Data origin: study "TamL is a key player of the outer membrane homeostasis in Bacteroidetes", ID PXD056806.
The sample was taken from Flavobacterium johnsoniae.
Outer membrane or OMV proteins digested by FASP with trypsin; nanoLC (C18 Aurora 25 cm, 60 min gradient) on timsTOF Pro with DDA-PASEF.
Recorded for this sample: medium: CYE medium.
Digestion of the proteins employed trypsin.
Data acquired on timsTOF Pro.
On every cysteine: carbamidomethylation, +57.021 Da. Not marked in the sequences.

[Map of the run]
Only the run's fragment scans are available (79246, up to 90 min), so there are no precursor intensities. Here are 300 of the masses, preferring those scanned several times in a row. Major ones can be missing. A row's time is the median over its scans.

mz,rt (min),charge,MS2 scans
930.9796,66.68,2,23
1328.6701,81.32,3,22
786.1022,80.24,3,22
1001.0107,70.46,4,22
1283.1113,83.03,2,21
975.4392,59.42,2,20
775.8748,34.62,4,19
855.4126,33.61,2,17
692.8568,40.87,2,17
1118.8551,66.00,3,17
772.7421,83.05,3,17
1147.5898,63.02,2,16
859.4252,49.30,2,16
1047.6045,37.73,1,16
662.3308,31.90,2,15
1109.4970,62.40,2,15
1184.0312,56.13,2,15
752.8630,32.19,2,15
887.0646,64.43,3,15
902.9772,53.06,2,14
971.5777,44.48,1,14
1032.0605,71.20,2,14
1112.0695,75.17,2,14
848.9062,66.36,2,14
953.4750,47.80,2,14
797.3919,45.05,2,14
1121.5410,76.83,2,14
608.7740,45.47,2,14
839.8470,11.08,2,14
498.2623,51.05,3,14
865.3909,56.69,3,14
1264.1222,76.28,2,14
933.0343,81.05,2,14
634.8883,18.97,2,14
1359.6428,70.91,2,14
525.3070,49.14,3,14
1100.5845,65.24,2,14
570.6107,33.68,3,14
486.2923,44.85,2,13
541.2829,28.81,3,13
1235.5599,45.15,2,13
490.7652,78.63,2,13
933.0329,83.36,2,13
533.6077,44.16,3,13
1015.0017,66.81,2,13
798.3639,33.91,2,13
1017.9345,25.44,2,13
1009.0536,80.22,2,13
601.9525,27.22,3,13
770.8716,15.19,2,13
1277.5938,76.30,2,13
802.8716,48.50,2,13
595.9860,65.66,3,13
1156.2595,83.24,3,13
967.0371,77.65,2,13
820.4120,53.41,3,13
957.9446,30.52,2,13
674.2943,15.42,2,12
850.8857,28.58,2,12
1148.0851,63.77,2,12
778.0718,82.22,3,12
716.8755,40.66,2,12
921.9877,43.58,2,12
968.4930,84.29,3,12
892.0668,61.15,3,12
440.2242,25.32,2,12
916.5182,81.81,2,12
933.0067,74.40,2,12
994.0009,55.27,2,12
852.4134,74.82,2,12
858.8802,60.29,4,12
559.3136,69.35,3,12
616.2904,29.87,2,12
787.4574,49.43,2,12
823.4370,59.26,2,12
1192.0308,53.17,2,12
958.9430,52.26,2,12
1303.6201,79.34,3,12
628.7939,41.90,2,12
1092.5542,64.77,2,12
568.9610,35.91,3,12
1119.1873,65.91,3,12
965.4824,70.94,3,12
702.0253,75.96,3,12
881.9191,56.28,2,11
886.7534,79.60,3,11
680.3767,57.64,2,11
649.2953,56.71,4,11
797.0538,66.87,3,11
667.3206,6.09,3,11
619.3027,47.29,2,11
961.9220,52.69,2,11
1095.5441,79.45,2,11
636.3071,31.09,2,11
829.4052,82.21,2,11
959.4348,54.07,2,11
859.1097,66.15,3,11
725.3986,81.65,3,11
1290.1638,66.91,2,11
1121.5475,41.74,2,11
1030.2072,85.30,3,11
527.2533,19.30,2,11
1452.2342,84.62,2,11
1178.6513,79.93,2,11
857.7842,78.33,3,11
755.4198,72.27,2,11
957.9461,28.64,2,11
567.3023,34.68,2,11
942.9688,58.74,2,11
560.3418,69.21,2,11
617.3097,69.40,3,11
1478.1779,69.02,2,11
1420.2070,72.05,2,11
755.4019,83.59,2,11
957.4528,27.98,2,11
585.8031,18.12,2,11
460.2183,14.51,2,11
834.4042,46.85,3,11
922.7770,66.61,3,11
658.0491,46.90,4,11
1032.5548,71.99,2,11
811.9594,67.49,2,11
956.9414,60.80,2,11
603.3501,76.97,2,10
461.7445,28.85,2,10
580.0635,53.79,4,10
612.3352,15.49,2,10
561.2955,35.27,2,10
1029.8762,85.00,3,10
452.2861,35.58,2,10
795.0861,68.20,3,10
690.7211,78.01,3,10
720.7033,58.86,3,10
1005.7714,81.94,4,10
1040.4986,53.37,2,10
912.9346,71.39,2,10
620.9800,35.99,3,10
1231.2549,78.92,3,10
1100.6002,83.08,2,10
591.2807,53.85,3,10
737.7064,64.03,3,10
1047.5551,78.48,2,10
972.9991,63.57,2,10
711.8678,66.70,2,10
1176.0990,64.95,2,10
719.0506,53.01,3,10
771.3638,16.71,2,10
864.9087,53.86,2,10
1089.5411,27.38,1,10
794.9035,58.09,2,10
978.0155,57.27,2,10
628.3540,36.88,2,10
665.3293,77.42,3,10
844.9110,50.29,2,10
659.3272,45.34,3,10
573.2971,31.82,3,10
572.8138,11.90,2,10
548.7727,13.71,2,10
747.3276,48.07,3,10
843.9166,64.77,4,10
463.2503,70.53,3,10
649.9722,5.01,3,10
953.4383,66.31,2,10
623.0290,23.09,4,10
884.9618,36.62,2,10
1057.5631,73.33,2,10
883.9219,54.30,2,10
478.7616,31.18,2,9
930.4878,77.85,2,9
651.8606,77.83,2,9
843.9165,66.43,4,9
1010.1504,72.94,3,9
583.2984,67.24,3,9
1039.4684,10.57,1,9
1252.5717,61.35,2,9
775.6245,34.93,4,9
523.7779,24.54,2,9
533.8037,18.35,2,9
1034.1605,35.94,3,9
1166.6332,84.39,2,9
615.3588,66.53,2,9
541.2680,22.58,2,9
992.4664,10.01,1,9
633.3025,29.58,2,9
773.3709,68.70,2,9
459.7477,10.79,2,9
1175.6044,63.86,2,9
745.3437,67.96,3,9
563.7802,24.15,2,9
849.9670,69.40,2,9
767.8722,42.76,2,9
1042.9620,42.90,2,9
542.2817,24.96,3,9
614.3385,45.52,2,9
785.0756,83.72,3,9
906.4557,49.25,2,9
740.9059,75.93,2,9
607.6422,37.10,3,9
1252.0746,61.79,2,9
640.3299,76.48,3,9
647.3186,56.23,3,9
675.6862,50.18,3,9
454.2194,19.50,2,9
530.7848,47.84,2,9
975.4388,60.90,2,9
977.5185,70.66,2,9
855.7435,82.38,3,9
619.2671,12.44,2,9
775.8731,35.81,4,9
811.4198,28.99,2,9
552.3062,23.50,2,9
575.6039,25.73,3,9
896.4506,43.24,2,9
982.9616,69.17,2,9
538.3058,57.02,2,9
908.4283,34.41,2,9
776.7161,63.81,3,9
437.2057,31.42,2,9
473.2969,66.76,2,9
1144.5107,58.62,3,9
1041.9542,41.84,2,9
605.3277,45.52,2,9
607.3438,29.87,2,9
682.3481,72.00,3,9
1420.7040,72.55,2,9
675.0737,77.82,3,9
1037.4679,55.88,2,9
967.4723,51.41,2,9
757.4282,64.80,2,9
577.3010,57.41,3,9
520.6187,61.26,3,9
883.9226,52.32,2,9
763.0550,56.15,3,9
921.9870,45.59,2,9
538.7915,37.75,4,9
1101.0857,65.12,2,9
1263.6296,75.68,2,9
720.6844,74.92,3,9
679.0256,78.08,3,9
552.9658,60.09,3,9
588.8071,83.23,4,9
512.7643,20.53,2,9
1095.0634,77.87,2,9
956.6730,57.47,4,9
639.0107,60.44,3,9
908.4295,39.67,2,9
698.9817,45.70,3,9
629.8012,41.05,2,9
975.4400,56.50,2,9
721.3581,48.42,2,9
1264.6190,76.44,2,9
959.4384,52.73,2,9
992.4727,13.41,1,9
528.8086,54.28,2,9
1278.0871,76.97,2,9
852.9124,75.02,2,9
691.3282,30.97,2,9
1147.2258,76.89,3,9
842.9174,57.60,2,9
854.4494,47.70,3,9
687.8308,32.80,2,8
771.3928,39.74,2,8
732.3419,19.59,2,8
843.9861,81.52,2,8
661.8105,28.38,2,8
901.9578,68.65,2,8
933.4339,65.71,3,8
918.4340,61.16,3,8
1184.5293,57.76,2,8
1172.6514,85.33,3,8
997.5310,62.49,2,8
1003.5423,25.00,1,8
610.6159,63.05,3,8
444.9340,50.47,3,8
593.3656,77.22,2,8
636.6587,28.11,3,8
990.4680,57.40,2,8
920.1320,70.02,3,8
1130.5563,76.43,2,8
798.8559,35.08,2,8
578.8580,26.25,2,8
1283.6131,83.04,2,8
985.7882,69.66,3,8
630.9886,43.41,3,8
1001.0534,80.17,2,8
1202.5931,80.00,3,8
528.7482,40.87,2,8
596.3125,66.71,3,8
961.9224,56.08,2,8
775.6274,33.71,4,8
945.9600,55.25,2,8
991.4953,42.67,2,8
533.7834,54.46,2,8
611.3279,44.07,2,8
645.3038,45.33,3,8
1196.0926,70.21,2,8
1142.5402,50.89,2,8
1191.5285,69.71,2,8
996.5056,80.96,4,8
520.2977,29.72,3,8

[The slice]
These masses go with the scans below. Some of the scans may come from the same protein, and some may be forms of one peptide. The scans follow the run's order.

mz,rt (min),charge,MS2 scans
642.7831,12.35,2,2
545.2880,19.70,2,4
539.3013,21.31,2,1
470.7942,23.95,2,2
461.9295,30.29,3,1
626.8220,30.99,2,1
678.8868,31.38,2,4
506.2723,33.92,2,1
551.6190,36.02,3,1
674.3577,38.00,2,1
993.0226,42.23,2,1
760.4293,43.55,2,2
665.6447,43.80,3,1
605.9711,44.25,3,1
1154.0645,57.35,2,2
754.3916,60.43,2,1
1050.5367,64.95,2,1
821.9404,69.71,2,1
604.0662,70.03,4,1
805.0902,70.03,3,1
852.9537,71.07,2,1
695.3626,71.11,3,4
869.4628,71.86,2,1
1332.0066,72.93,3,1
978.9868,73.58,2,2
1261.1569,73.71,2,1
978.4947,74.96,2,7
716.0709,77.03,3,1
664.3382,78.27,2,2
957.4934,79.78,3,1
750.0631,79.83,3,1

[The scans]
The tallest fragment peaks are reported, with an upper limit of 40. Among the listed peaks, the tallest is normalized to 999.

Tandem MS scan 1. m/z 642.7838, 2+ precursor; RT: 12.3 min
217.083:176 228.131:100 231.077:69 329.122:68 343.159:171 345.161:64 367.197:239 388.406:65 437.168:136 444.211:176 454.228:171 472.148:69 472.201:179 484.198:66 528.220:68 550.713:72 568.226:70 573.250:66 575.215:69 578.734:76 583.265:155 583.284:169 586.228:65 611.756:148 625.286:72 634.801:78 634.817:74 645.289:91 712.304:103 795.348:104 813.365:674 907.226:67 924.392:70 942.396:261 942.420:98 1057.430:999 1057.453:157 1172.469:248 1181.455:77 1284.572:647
Marked peaks: 1057.43 -> y9; 813.37 -> y7; 942.40 -> y8; 367.20 -> y3; 472.20 -> b4; 217.08 -> internal ES; 343.16 -> b3; 454.23 -> y4; 583.27 -> y5; 795.35 -> y7-18; 712.30 -> y6; 228.13 -> b2; 924.39 -> y8-18; 573.25 -> b5; 586.23 -> y10^2
Hits:
1. LNDETEESYGK | near certain
From: Uncharacterized protein (Fjoh_4154, A5FCA6)

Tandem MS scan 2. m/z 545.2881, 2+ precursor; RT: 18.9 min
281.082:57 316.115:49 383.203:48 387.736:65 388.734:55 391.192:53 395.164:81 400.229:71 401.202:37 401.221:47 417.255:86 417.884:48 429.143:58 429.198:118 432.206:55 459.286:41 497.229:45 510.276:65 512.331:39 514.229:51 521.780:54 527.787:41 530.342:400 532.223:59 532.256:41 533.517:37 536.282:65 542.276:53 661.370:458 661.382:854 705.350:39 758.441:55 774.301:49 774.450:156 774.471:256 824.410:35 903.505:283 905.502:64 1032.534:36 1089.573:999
Marked peaks: 1089.57 -> prec; 661.38 -> y5; 530.34 -> y4; 903.51 -> y7; 774.47 -> y6; 429.20 -> b4; 417.26 -> y3; 400.23 -> y3-17; 387.74 -> y6^2; 536.28 -> prec-18^2; 316.12 -> b3; 512.33 -> y4-18; 401.20 -> a4; 1032.53 -> y8
Hits:
1. GEELMINKR | near certain
From: Peptidoglycan glycosyltransferase (Fjoh_1455, A5FJX5)

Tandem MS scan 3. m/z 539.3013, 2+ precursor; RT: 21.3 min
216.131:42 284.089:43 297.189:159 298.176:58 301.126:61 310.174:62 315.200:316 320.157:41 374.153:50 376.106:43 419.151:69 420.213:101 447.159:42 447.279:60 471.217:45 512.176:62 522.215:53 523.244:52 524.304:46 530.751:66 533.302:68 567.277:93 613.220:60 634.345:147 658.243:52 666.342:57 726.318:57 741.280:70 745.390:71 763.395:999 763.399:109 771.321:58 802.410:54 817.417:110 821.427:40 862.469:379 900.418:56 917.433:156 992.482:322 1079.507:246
Marked peaks: 862.47 -> y8; 315.20 -> b3; 297.19 -> b3-18; 763.40 -> y7; 420.21 -> y4; 567.28 -> y5; 745.39 -> y7-18; 298.18 -> b3-17; 666.34 -> y6; 216.13 -> b2
Hits:
1. SKVPVFESGK | near certain
From: TonB-dependent receptor (Fjoh_1875, A5FIR8)

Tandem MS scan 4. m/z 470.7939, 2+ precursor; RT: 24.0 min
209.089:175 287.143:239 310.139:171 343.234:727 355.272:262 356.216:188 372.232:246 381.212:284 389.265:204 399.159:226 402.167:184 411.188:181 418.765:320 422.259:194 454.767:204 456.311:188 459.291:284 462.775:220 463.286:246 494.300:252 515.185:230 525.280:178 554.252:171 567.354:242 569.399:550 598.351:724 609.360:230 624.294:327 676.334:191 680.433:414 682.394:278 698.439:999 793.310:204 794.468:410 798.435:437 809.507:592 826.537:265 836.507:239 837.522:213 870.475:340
Marked peaks: 698.44 -> y6; 343.23 -> y3; 598.35 -> b5; 809.51 -> y7-17; 569.40 -> y5; 680.43 -> y6-18; 794.47 -> b7; 826.54 -> y7; 356.22 -> internal ELL; 456.31 -> y4
Hits:
1. NKELLPVK | near certain
From: Uncharacterized protein (Fjoh_4154, A5FCA6)

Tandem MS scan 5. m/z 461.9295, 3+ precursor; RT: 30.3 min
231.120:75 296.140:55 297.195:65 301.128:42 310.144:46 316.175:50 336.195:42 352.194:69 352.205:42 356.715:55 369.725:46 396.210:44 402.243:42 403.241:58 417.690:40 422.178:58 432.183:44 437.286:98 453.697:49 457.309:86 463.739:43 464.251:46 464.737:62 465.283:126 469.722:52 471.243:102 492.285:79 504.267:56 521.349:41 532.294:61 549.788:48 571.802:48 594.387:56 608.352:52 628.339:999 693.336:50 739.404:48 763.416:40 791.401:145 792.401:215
Marked peaks: 628.34 -> y5; 791.40 -> y6; 465.28 -> internal ITIH; 297.20 -> b5^2; 464.74 -> y7^2; 571.80 -> y9^2; 739.40 -> b6-17; 369.73 -> b6-18^2; 396.21 -> y6^2; 301.13 -> internal HY; 402.24 -> y3
Hits:
1. KITIHYPEQVR | near certain
From: NADH-quinone oxidoreductase subunit I (nuoI, A0A1M5H5T6)

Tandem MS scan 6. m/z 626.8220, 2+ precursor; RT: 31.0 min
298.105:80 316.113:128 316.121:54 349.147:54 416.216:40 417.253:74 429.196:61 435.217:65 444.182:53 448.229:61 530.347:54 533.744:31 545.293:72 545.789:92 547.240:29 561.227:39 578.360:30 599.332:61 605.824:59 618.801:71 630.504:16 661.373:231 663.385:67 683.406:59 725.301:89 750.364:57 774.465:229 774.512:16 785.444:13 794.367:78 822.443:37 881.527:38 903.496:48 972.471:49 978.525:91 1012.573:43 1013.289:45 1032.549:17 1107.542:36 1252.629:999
Relative to scan 2, this peptide measures about 163.07 Da heavier. Shared peaks include that scan's y3, y4, y5, y6, y7 and y8.
Marked peaks: 1252.63 -> prec; 661.37 -> y5; 774.47 -> y6; 316.11 -> internal GEE; 298.11 -> internal GEE-18; 417.25 -> y3; 545.29 -> y9^2; 429.20 -> internal GEEL; 530.35 -> y4; 903.50 -> y7; 1032.55 -> y8
Hits:
1. YGEELMINKR | near certain
From: Peptidoglycan glycosyltransferase (Fjoh_1455, A5FJX5)

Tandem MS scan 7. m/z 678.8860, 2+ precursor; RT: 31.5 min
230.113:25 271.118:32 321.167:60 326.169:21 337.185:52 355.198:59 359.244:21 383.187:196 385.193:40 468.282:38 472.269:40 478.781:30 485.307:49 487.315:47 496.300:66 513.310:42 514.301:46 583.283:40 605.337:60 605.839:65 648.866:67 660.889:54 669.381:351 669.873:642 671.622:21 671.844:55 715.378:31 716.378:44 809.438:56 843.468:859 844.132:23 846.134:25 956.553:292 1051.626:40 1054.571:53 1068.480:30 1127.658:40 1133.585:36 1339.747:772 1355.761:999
Marked peaks: 843.47 -> y7; 669.87 -> prec-18^2; 605.84 -> b12^2; 514.30 -> b6; 1127.66 -> y10; 230.11 -> b3
Hits:
1. TGAVGKAQRLNNK | toss-up
2. QTGILPNSELRK selected as M+1 | long shot
More than one sequence is compatible with the scan.
From: Concanavalin A-like lectin/glucanases superfamily protein (SAMN05444388_105303, A0A1M5PB01), if the peptide is right

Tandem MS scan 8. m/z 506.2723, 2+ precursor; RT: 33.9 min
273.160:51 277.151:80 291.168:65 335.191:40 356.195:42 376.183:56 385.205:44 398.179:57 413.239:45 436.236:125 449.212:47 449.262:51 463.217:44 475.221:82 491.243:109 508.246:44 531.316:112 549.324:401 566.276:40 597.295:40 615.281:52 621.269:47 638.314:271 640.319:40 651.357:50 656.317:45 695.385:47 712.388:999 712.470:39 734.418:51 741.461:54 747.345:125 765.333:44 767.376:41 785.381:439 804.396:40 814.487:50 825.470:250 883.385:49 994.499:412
Marked peaks: 712.39 -> y6; 549.32 -> y5; 825.47 -> y7; 436.24 -> y4; 531.32 -> y5-18; 413.24 -> y7^2; 463.22 -> b4; 335.19 -> y3
Hits:
1. DAIYLTTSK | near certain
From: NADH-quinone oxidoreductase subunit I (nuoI, A0A1M5H5T6)

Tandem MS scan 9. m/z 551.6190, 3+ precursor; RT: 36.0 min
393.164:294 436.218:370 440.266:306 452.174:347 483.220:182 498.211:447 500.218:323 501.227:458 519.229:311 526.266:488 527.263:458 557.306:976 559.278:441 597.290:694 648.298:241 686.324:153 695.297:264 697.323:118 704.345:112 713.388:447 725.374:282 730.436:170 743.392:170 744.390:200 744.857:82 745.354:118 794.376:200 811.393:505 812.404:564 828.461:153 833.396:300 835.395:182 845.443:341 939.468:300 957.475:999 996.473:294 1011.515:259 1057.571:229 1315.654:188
Marked peaks: 957.48 -> y8; 557.31 -> y5; 597.29 -> b6; 811.39 -> b8; 526.27 -> b5; 498.21 -> internal WSSH; 939.47 -> y8-18; 725.37 -> y6-18; 794.38 -> b8-17; 743.39 -> y6; 745.35 -> b14-17^2; 704.35 -> b13^2; 744.86 -> b14-18^2
Hits:
1. KDPGQAVDVWSSHVK | near certain
From: Peptidoglycan glycosyltransferase (Fjoh_1455, A5FJX5)

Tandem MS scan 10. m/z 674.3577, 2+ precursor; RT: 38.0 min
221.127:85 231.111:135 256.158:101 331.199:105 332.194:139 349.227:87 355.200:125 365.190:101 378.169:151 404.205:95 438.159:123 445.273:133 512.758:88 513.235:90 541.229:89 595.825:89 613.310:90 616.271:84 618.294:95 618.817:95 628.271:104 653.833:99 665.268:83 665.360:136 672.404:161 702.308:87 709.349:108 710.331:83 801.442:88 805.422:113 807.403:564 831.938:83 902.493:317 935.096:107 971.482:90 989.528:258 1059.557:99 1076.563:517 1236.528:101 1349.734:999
Marked peaks: 1076.56 -> y10; 902.49 -> y8; 989.53 -> y9; 672.40 -> y6; 332.19 -> y3; 665.36 -> prec-18^2; 445.27 -> y4; 801.44 -> y7
Hits:
1. GTISSTEQVLQGK | near certain
From: Iron complex outermembrane recepter protein (SAMN05444388_10784, A0A1M5QLZ0)

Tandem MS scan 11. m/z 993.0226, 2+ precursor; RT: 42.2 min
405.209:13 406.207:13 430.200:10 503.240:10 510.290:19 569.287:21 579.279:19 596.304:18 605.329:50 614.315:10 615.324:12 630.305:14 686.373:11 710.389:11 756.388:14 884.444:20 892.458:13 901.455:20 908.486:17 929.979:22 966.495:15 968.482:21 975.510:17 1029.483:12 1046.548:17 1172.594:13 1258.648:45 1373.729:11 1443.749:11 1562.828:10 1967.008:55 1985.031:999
Marked peaks: 1985.03 -> prec; 605.33 -> y6; 1258.65 -> y12; 596.30 -> b6-18; 892.46 -> y17-17^2; 405.21 -> y4; 710.39 -> b7-17; 686.37 -> y13^2; 614.32 -> b6; 1562.83 -> b15-18
Hits:
1. AIEQTAISQSHTLSINSGK | toss-up
From: Iron complex outermembrane recepter protein (SAMN05444388_10784, A0A1M5QLZ0), if the peptide is right

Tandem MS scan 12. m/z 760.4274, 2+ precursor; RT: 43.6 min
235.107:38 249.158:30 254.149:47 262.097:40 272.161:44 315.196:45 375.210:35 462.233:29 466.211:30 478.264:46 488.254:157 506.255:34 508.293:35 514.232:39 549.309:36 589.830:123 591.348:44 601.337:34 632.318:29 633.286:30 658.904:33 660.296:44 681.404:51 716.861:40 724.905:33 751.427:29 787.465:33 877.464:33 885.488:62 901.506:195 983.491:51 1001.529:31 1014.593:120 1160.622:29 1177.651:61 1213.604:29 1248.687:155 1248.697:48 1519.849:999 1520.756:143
Marked peaks: 1519.85 -> prec; 901.51 -> y8; 488.25 -> b5-18; 1014.59 -> y9; 1177.65 -> y10; 1248.70 -> y11; 254.15 -> b3-18; 478.26 -> a5; 272.16 -> b3; 506.26 -> b5; 601.34 -> b6-18; 724.91 -> y13^2; 787.47 -> y7; 462.23 -> internal AYLN; 751.43 -> prec-18^2; 1160.62 -> y10-17
Hits:
1. ASIAYLNNEGVIKK | near certain
From: Iron complex outermembrane recepter protein (SAMN05444388_10784, A0A1M5QLZ0)

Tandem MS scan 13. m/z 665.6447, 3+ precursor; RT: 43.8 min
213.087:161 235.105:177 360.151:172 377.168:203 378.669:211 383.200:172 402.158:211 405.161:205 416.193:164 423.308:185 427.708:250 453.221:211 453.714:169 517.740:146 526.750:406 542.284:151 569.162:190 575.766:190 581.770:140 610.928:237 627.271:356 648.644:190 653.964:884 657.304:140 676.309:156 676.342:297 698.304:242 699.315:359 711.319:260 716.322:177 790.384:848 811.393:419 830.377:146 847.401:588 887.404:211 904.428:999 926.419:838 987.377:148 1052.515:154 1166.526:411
Marked peaks: 904.43 -> y8; 790.38 -> y6; 926.42 -> b9-18; 847.40 -> y7; 811.39 -> b8-18; 1166.53 -> y10; 627.27 -> b6-18; 676.34 -> y5; 698.30 -> b7-18; 402.16 -> b4; 887.40 -> y8-17; 716.32 -> b7; 213.09 -> b2-18; 517.74 -> y9-17^2; 830.38 -> y7-17
Hits:
1. ETGNKDAIDFGGNTNWQK | very likely
From: Iron complex outermembrane recepter protein (SAMN05444388_10784, A0A1M5QLZ0)

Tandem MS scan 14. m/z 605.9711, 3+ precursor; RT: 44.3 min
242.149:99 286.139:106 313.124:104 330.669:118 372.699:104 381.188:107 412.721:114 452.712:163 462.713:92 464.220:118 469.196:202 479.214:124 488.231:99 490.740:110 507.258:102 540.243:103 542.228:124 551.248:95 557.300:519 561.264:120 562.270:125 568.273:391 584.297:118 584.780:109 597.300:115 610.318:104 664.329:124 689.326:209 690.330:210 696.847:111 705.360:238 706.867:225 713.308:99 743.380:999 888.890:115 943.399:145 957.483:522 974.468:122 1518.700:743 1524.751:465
Compared with scan 9, the neutral mass is about 163.06 Da heavier. The peaks in common include scan 9's y5, y6 and y8. Moved by the same mass: that scan's b5 to 689.33 (b6 here), b8 to 974.47 (b9 here).
Marked peaks: 743.38 -> y6; 957.48 -> y8; 557.30 -> y5; 1524.75 -> y14; 568.27 -> internal PGQAVD; 705.36 -> y13^2; 689.33 -> b6; 479.21 -> b9-17^2; 974.47 -> b9; 561.26 -> b5; 412.72 -> y7-18^2; 696.85 -> y13-17^2; 286.14 -> internal AVD
Hits:
1. YKDPGQAVDVWSSHVK | near certain
From: Peptidoglycan glycosyltransferase (Fjoh_1455, A5FJX5)

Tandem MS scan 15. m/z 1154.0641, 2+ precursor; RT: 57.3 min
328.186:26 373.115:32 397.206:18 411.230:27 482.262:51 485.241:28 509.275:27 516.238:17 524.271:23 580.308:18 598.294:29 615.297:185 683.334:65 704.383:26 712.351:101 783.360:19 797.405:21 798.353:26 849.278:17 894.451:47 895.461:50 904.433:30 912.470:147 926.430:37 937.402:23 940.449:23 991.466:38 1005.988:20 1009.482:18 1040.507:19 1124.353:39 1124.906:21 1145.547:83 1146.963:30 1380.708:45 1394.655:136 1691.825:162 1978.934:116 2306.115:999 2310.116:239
Marked peaks: -
Hits: no peptide assigned

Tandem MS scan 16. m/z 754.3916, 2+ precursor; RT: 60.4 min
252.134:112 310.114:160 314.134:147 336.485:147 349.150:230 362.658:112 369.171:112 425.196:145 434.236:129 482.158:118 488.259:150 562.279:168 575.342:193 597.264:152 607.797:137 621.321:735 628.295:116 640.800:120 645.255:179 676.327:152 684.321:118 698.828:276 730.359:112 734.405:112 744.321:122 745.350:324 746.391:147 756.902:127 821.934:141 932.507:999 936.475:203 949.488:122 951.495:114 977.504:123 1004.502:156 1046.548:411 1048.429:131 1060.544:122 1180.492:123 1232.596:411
Marked peaks: 932.51 -> y8; 621.32 -> y5; 1046.55 -> y9; 349.15 -> b3; 734.41 -> y6
Hits:
1. AYNLNPTIPVYDK | near certain
From: Iron complex outermembrane recepter protein (SAMN05444388_10784, A0A1M5QLZ0)

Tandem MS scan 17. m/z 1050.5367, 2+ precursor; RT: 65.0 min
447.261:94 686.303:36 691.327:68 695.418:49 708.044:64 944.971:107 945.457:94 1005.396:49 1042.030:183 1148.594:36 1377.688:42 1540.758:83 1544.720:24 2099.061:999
Marked peaks: 1042.03 -> prec-17^2; 447.26 -> b4; 1540.76 -> y13; 1377.69 -> y12; 1148.59 -> y10
Hits:
1. VIYAIYNDDDVLM[+15.9949]NAVKK | toss-up
From: Quinol:cytochrome c oxidoreductase membrane protein (SAMN05444388_101278, A0A1M5G713), if the peptide is right

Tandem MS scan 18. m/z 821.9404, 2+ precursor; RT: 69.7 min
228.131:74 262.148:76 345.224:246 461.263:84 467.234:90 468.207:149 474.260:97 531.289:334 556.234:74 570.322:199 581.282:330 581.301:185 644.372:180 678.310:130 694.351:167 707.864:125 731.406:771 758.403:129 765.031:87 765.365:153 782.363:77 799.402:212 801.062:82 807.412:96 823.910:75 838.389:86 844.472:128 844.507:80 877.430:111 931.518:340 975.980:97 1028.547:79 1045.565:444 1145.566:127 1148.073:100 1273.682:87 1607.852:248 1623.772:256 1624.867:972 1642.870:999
Marked peaks: 1642.87 -> prec; 731.41 -> y7; 1045.57 -> y10; 931.52 -> y9; 531.29 -> y5; 345.22 -> y3; 799.40 -> b7; 581.30 -> b5-17; 644.37 -> y6; 694.35 -> b6-18; 468.21 -> b4-17; 1028.55 -> y10-17; 782.36 -> b7-17
Hits:
1. QLENLNSLSIADAVR | near certain
From: TonB-dependent receptor (Fjoh_1875, A5FIR8)

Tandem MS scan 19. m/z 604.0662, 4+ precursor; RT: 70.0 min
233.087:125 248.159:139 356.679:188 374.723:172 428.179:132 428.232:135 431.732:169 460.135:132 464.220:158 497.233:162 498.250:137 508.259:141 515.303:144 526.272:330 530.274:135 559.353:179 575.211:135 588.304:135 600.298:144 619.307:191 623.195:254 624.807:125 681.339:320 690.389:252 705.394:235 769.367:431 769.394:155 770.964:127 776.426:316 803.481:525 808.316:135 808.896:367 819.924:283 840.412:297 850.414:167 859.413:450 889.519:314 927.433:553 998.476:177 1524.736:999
Marked peaks: 1524.74 -> y13; 803.48 -> y7; 681.34 -> y12^2; 776.43 -> b7; 889.52 -> b8; 690.39 -> y6; 705.39 -> b6; 559.35 -> y5
Hits:
1. SNKVIYAIYNDDDVLMNAVKK | very likely
From: Quinol:cytochrome c oxidoreductase membrane protein (SAMN05444388_101278, A0A1M5G713)

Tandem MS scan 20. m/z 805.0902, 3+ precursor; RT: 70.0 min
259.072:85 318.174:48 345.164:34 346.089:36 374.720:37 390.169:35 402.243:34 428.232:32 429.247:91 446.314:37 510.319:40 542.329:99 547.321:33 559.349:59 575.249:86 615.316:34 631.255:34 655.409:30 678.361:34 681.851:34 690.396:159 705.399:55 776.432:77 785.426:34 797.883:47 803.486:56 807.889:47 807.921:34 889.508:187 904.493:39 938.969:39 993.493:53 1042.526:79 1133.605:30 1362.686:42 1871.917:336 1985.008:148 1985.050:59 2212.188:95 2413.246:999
Same neutral mass as scan 19, at another charge and at about the same time. The peaks in common include scan 19's b6, b7, b8, y5, y6 and y7.
Marked peaks: 2413.25 -> prec; 1871.92 -> y16; 889.51 -> b8; 690.40 -> y6; 1985.01 -> y17; 542.33 -> b5; 2212.19 -> y19; 429.25 -> b4; 1042.53 -> y18^2; 776.43 -> b7; 559.35 -> y5; 803.49 -> y7; 705.40 -> b6; 346.09 -> internal DDD; 402.24 -> y7^2; 615.32 -> y11-18^2
Hits:
1. SNKVIYAIYNDDDVLMNAVKK | near certain
From: Quinol:cytochrome c oxidoreductase membrane protein (SAMN05444388_101278, A0A1M5G713)

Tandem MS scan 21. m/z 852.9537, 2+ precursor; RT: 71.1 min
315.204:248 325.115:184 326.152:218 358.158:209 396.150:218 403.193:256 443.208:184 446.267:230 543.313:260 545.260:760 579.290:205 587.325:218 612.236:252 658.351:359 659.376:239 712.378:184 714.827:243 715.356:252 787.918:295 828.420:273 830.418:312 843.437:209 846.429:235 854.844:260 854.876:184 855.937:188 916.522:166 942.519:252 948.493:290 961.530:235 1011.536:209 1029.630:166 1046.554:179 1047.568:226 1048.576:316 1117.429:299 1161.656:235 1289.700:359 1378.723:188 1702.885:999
Marked peaks: 545.26 -> b6; 658.35 -> b7; 828.42 -> b9-18; 942.52 -> y9-18; 659.38 -> y6; 846.43 -> b9; 1047.57 -> y10; 1046.55 -> b11
Hits:
1. SDLTGAISTVTADNLVK | very likely
From: Iron complex outermembrane recepter protein (SAMN05444388_10784, A0A1M5QLZ0)

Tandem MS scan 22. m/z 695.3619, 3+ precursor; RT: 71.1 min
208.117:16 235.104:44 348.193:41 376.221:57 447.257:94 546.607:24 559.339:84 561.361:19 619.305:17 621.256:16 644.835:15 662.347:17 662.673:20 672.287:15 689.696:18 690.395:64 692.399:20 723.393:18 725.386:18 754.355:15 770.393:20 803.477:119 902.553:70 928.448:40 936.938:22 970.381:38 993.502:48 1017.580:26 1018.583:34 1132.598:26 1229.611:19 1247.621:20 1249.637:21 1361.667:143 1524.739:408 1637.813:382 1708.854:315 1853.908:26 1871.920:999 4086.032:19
Compared with scan 19, the neutral mass is about 329.17 Da lighter. Recurring here: that scan's y6, y7 and y13. Moved by the same mass: that scan's b6 to 376.22 (b3 here), b7 to 447.26 (b4 here).
Marked peaks: 1871.92 -> y16; 1524.74 -> y13; 1637.81 -> y14; 1708.85 -> y15; 1361.67 -> y12; 803.48 -> y7; 447.26 -> b4; 902.55 -> y8; 690.40 -> y6; 376.22 -> b3; 348.19 -> internal IYA; 1017.58 -> y9; 1853.91 -> y16-18; 1132.60 -> y10; 1247.62 -> y11; 1229.61 -> y11-18; 723.39 -> b6; 754.36 -> y13-17^2
Hits:
1. VIYAIYNDDDVLMNAVKK | near certain
From: Quinol:cytochrome c oxidoreductase membrane protein (SAMN05444388_101278, A0A1M5G713)

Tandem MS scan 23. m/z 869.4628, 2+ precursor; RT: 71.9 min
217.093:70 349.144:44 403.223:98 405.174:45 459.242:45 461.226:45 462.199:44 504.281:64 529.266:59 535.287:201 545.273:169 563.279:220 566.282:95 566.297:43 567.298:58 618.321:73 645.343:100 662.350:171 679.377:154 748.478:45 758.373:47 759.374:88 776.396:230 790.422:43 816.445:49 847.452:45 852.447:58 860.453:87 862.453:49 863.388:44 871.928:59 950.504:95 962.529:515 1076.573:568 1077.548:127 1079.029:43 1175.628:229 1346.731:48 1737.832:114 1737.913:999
Marked peaks: 1737.91 -> prec; 1076.57 -> y9; 962.53 -> y8; 776.40 -> b8; 1175.63 -> y10; 563.28 -> b6; 535.29 -> a6; 662.35 -> b7; 545.27 -> b6-18; 679.38 -> y5; 403.22 -> y3; 759.37 -> b8-17; 860.45 -> prec-18^2; 504.28 -> internal VLYQ; 758.37 -> b8-18; 847.45 -> y7-18; 566.30 -> y4; 790.42 -> y14^2
Hits:
1. TGSFGLVNPSVLYQQK | very likely
From: TonB-dependent receptor (Fjoh_1875, A5FIR8)

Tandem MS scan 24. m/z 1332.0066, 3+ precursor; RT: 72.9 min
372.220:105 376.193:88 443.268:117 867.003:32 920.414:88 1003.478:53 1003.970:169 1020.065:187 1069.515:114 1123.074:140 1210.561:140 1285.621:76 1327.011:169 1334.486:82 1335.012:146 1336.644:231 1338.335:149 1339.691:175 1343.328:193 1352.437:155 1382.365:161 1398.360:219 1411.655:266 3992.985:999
Marked peaks: -
Hits: unknown

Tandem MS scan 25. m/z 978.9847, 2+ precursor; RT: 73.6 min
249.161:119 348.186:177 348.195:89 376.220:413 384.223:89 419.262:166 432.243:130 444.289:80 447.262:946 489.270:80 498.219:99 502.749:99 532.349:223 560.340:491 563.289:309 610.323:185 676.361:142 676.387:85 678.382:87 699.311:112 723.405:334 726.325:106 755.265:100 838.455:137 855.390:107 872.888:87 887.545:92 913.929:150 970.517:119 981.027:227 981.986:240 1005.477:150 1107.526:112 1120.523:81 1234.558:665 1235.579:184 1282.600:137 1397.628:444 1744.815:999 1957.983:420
Relative to scan 22, this peptide measures about 127.11 Da lighter. The peaks in common include that scan's b3, b4 and b6. Shifted by that mass: that scan's y6 to 563.29 (y5 here), y7 to 676.36 (y6 here), y10 to 1005.48 (y9 here), y11 to 1120.52 (y10 here), y12 to 1234.56 (y11 here).
Marked peaks: 1744.82 -> y15; 447.26 -> b4; 1234.56 -> y11; 560.34 -> b5; 1397.63 -> y12; 376.22 -> b3; 723.41 -> b6; 563.29 -> y5; 532.35 -> a5; 419.26 -> a4; 1005.48 -> y9; 676.36 -> y6; 432.24 -> y4; 699.31 -> y12^2; 1120.52 -> y10
Hits:
1. VIYAIYNDDDVLMN[+0.9840]AVK | very likely
From: Quinol:cytochrome c oxidoreductase membrane protein (SAMN05444388_101278, A0A1M5G713)

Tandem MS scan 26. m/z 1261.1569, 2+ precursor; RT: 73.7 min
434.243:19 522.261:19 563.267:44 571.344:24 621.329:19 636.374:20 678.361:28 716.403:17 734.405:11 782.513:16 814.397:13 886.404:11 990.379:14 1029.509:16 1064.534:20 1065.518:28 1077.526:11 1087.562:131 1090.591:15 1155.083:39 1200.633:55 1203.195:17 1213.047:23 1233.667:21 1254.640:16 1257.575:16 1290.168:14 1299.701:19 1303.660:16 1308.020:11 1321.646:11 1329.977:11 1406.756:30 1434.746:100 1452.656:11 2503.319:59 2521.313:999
Marked peaks: 2521.31 -> prec; 1087.56 -> y11; 1434.75 -> b14; 563.27 -> y5; 1155.08 -> y23^2; 1406.76 -> a14; 571.34 -> b6; 1064.53 -> b10; 1299.70 -> y13; 434.24 -> y4; 716.40 -> b7-18; 1303.66 -> b13-18; 734.41 -> b7; 1321.65 -> b13
Hits:
1. LVTGTVYDNTGTVLPGASVLETGTR | very likely
From: Iron complex outermembrane recepter protein (SAMN05444388_10784, A0A1M5QLZ0)

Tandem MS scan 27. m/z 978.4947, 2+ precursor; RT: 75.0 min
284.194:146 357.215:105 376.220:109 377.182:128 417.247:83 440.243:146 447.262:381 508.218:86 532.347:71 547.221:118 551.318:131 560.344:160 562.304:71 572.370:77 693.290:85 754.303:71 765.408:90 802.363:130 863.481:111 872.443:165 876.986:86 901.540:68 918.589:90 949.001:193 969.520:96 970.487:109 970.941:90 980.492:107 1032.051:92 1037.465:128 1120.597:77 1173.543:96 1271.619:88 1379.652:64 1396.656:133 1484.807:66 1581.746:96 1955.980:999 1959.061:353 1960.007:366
Against scan 25, the neutral mass is about 0.98 Da lighter. Shared peaks include that scan's b3, b4 and b5. Shifted by that mass: that scan's y5 to 562.30, y12 to 1396.66.
Marked peaks: 1955.98 -> prec; 447.26 -> b4; 872.44 -> y8-17; 560.34 -> b5; 1396.66 -> y12; 376.22 -> b3; 532.35 -> a5; 562.30 -> y5
Hits:
1. VIYAIYNDDDVLMNAVK | very likely
From: Quinol:cytochrome c oxidoreductase membrane protein (SAMN05444388_101278, A0A1M5G713)

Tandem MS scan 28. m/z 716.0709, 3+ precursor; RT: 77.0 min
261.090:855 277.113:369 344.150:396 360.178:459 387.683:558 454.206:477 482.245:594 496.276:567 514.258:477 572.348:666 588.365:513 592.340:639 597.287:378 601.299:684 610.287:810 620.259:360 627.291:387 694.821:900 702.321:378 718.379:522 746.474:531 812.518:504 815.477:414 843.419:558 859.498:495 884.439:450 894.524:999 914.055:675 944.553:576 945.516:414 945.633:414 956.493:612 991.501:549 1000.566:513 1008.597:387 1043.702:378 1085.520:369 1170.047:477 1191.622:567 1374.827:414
Marked peaks: -
Hits: no reliable match

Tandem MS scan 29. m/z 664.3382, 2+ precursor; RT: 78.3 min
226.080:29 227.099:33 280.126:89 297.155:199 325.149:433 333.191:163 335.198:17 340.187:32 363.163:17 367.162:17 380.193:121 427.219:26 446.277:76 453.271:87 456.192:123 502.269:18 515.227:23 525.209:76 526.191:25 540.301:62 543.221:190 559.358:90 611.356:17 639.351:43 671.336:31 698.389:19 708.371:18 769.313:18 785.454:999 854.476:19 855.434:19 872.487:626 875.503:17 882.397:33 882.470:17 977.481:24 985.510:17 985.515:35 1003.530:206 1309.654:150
Marked peaks: 333.19 -> y2; 559.36 -> y4; 446.28 -> y3; 882.40 -> b7; 977.48 -> b8-18; 769.31 -> b6
Hits:
1. EEEIMHILWK | very likely
From: Predicted transcriptional regulator (SAMN05444388_11585, A0A1M5V1C8)

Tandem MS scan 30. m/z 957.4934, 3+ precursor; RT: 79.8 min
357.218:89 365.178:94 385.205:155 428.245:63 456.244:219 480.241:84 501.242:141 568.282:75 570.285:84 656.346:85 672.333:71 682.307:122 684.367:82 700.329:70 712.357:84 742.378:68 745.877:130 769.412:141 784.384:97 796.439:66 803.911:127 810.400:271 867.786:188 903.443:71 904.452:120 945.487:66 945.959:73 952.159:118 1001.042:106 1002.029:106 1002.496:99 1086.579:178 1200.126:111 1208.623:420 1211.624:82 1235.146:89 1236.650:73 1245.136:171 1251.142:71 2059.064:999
Marked peaks: 2059.06 -> y19; 456.24 -> b5; 1086.58 -> y20^2; 385.21 -> b4; 682.31 -> b7-17; 1235.15 -> y23-17^2; 570.29 -> b6; 796.44 -> y6
Hits:
1. AAELANELGLGINAGHDLSLDNIQFFK | toss-up
From: Pyridoxine 5'-phosphate synthase (pdxJ, A5FJ95), if the peptide is right

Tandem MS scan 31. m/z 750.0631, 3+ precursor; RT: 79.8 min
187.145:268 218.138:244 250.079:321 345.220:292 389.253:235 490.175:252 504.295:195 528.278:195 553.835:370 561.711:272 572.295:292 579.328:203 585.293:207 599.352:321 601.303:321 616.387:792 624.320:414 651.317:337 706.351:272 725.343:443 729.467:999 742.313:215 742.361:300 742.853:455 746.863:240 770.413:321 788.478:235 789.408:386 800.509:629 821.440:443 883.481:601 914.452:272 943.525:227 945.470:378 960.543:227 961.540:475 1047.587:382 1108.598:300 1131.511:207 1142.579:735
Marked peaks: 729.47 -> y6; 616.39 -> y5; 800.51 -> y7; 599.35 -> y5-17; 770.41 -> b7; 389.25 -> y3; 943.53 -> y8-17; 960.54 -> y8
Hits:
1. EIGKDINIEEFCALLNITR | toss-up
2. EIGKDLNIEEFCALLNITR | toss-up
Mass alone cannot separate the I and L versions.
From: Peptidoglycan glycosyltransferase (Fjoh_1455, A5FJX5)

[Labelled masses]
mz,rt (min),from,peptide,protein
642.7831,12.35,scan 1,LNDETEESYGK,Uncharacterized protein (A5FCA6)
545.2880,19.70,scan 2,GEELMINKR,Peptidoglycan glycosyltransferase (A5FJX5)
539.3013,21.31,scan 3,SKVPVFESGK,TonB-dependent receptor (A5FIR8)
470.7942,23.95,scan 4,NKELLPVK,Uncharacterized protein (A5FCA6)
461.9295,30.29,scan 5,KITIHYPEQVR,nuoI
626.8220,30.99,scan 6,YGEELMINKR,Peptidoglycan glycosyltransferase (A5FJX5)
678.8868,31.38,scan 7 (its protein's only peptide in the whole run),TGAVGKAQRLNNK (only a guess),"Concanavalin A-like lectin/glucanases superfamily protein (A0A1M5PB01), if the peptide is right (rests on one peptide)"
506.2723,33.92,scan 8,DAIYLTTSK,nuoI
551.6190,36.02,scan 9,KDPGQAVDVWSSHVK,Peptidoglycan glycosyltransferase (A5FJX5)
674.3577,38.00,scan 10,GTISSTEQVLQGK,Iron complex outermembrane recepter protein (A0A1M5QLZ0)
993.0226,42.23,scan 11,AIEQTAISQSHTLSINSGK (uncertain),"Iron complex outermembrane recepter protein (A0A1M5QLZ0), if the peptide is right"
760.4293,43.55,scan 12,ASIAYLNNEGVIKK,Iron complex outermembrane recepter protein (A0A1M5QLZ0)
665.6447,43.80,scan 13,ETGNKDAIDFGGNTNWQK,Iron complex outermembrane recepter protein (A0A1M5QLZ0)
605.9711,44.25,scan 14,YKDPGQAVDVWSSHVK,Peptidoglycan glycosyltransferase (A5FJX5)
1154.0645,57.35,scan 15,unknown,-
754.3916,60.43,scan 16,AYNLNPTIPVYDK,Iron complex outermembrane recepter protein (A0A1M5QLZ0)
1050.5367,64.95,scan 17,VIYAIYNDDDVLM[+15.9949]NAVKK (uncertain),"Quinol:cytochrome c oxidoreductase membrane protein (A0A1M5G713), if the peptide is right"
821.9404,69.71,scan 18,QLENLNSLSIADAVR,TonB-dependent receptor (A5FIR8)
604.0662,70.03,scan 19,SNKVIYAIYNDDDVLMNAVKK,Quinol:cytochrome c oxidoreductase membrane protein (A0A1M5G713)
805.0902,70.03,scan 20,SNKVIYAIYNDDDVLMNAVKK,Quinol:cytochrome c oxidoreductase membrane protein (A0A1M5G713)
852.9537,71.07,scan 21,SDLTGAISTVTADNLVK,Iron complex outermembrane recepter protein (A0A1M5QLZ0)
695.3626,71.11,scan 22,VIYAIYNDDDVLMNAVKK,Quinol:cytochrome c oxidoreductase membrane protein (A0A1M5G713)
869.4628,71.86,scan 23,TGSFGLVNPSVLYQQK,TonB-dependent receptor (A5FIR8)
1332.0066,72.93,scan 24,unknown,-
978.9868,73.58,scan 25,VIYAIYNDDDVLMN[+0.9840]AVK,Quinol:cytochrome c oxidoreductase membrane protein (A0A1M5G713)
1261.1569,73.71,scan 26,LVTGTVYDNTGTVLPGASVLETGTR,Iron complex outermembrane recepter protein (A0A1M5QLZ0)
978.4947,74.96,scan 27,VIYAIYNDDDVLMNAVK,Quinol:cytochrome c oxidoreductase membrane protein (A0A1M5G713)
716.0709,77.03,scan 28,unknown,-
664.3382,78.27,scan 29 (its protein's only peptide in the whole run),EEEIMHILWK,Predicted transcriptional regulator (A0A1M5V1C8) (rests on one peptide)
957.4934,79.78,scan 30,AAELANELGLGINAGHDLSLDNIQFFK (uncertain),"pdxJ, if the peptide is right"
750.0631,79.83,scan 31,EIGKDINIEEFCALLNITR (I or L uncertain),Peptidoglycan glycosyltransferase (A5FJX5)

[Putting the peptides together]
- Scans 1 and 4: 2 peptides of Uncharacterized protein (Fjoh_4154, A5FCA6). These scans cover residues 206-216 and 241-248 of its 453 residues.
- Scans 2, 6, 9, 14 and 31: 5 peptides of Peptidoglycan glycosyltransferase (Fjoh_1455, A5FJX5). These scans cover residues 75-93, 238-247 and 377-392 of its 657 residues.
- Scans 3, 18 and 23: 3 peptides of TonB-dependent receptor (Fjoh_1875, A5FIR8). These scans cover residues 74-88, 174-183 and 193-208 of its 681 residues.
- Scans 5 and 8: 2 peptides of NADH-quinone oxidoreductase subunit I (nuoI, A0A1M5H5T6). These scans cover residues 46-56 and 137-145 of its 181 residues.
- Scans 10, 12, 13, 16, 21 and 26: 6 peptides of Iron complex outermembrane recepter protein (SAMN05444388_10784, A0A1M5QLZ0). These scans cover residues 39-63, 132-161, 280-297, 323-336 and 382-394 of its 1005 residues. Scan 11 may belong here too.
- Scans 19, 20, 22, 25 and 27: 3 peptides of Quinol:cytochrome c oxidoreductase membrane protein (SAMN05444388_101278, A0A1M5G713). These scans cover residues 2-22 of its 174 residues. Scan 17 may belong here too.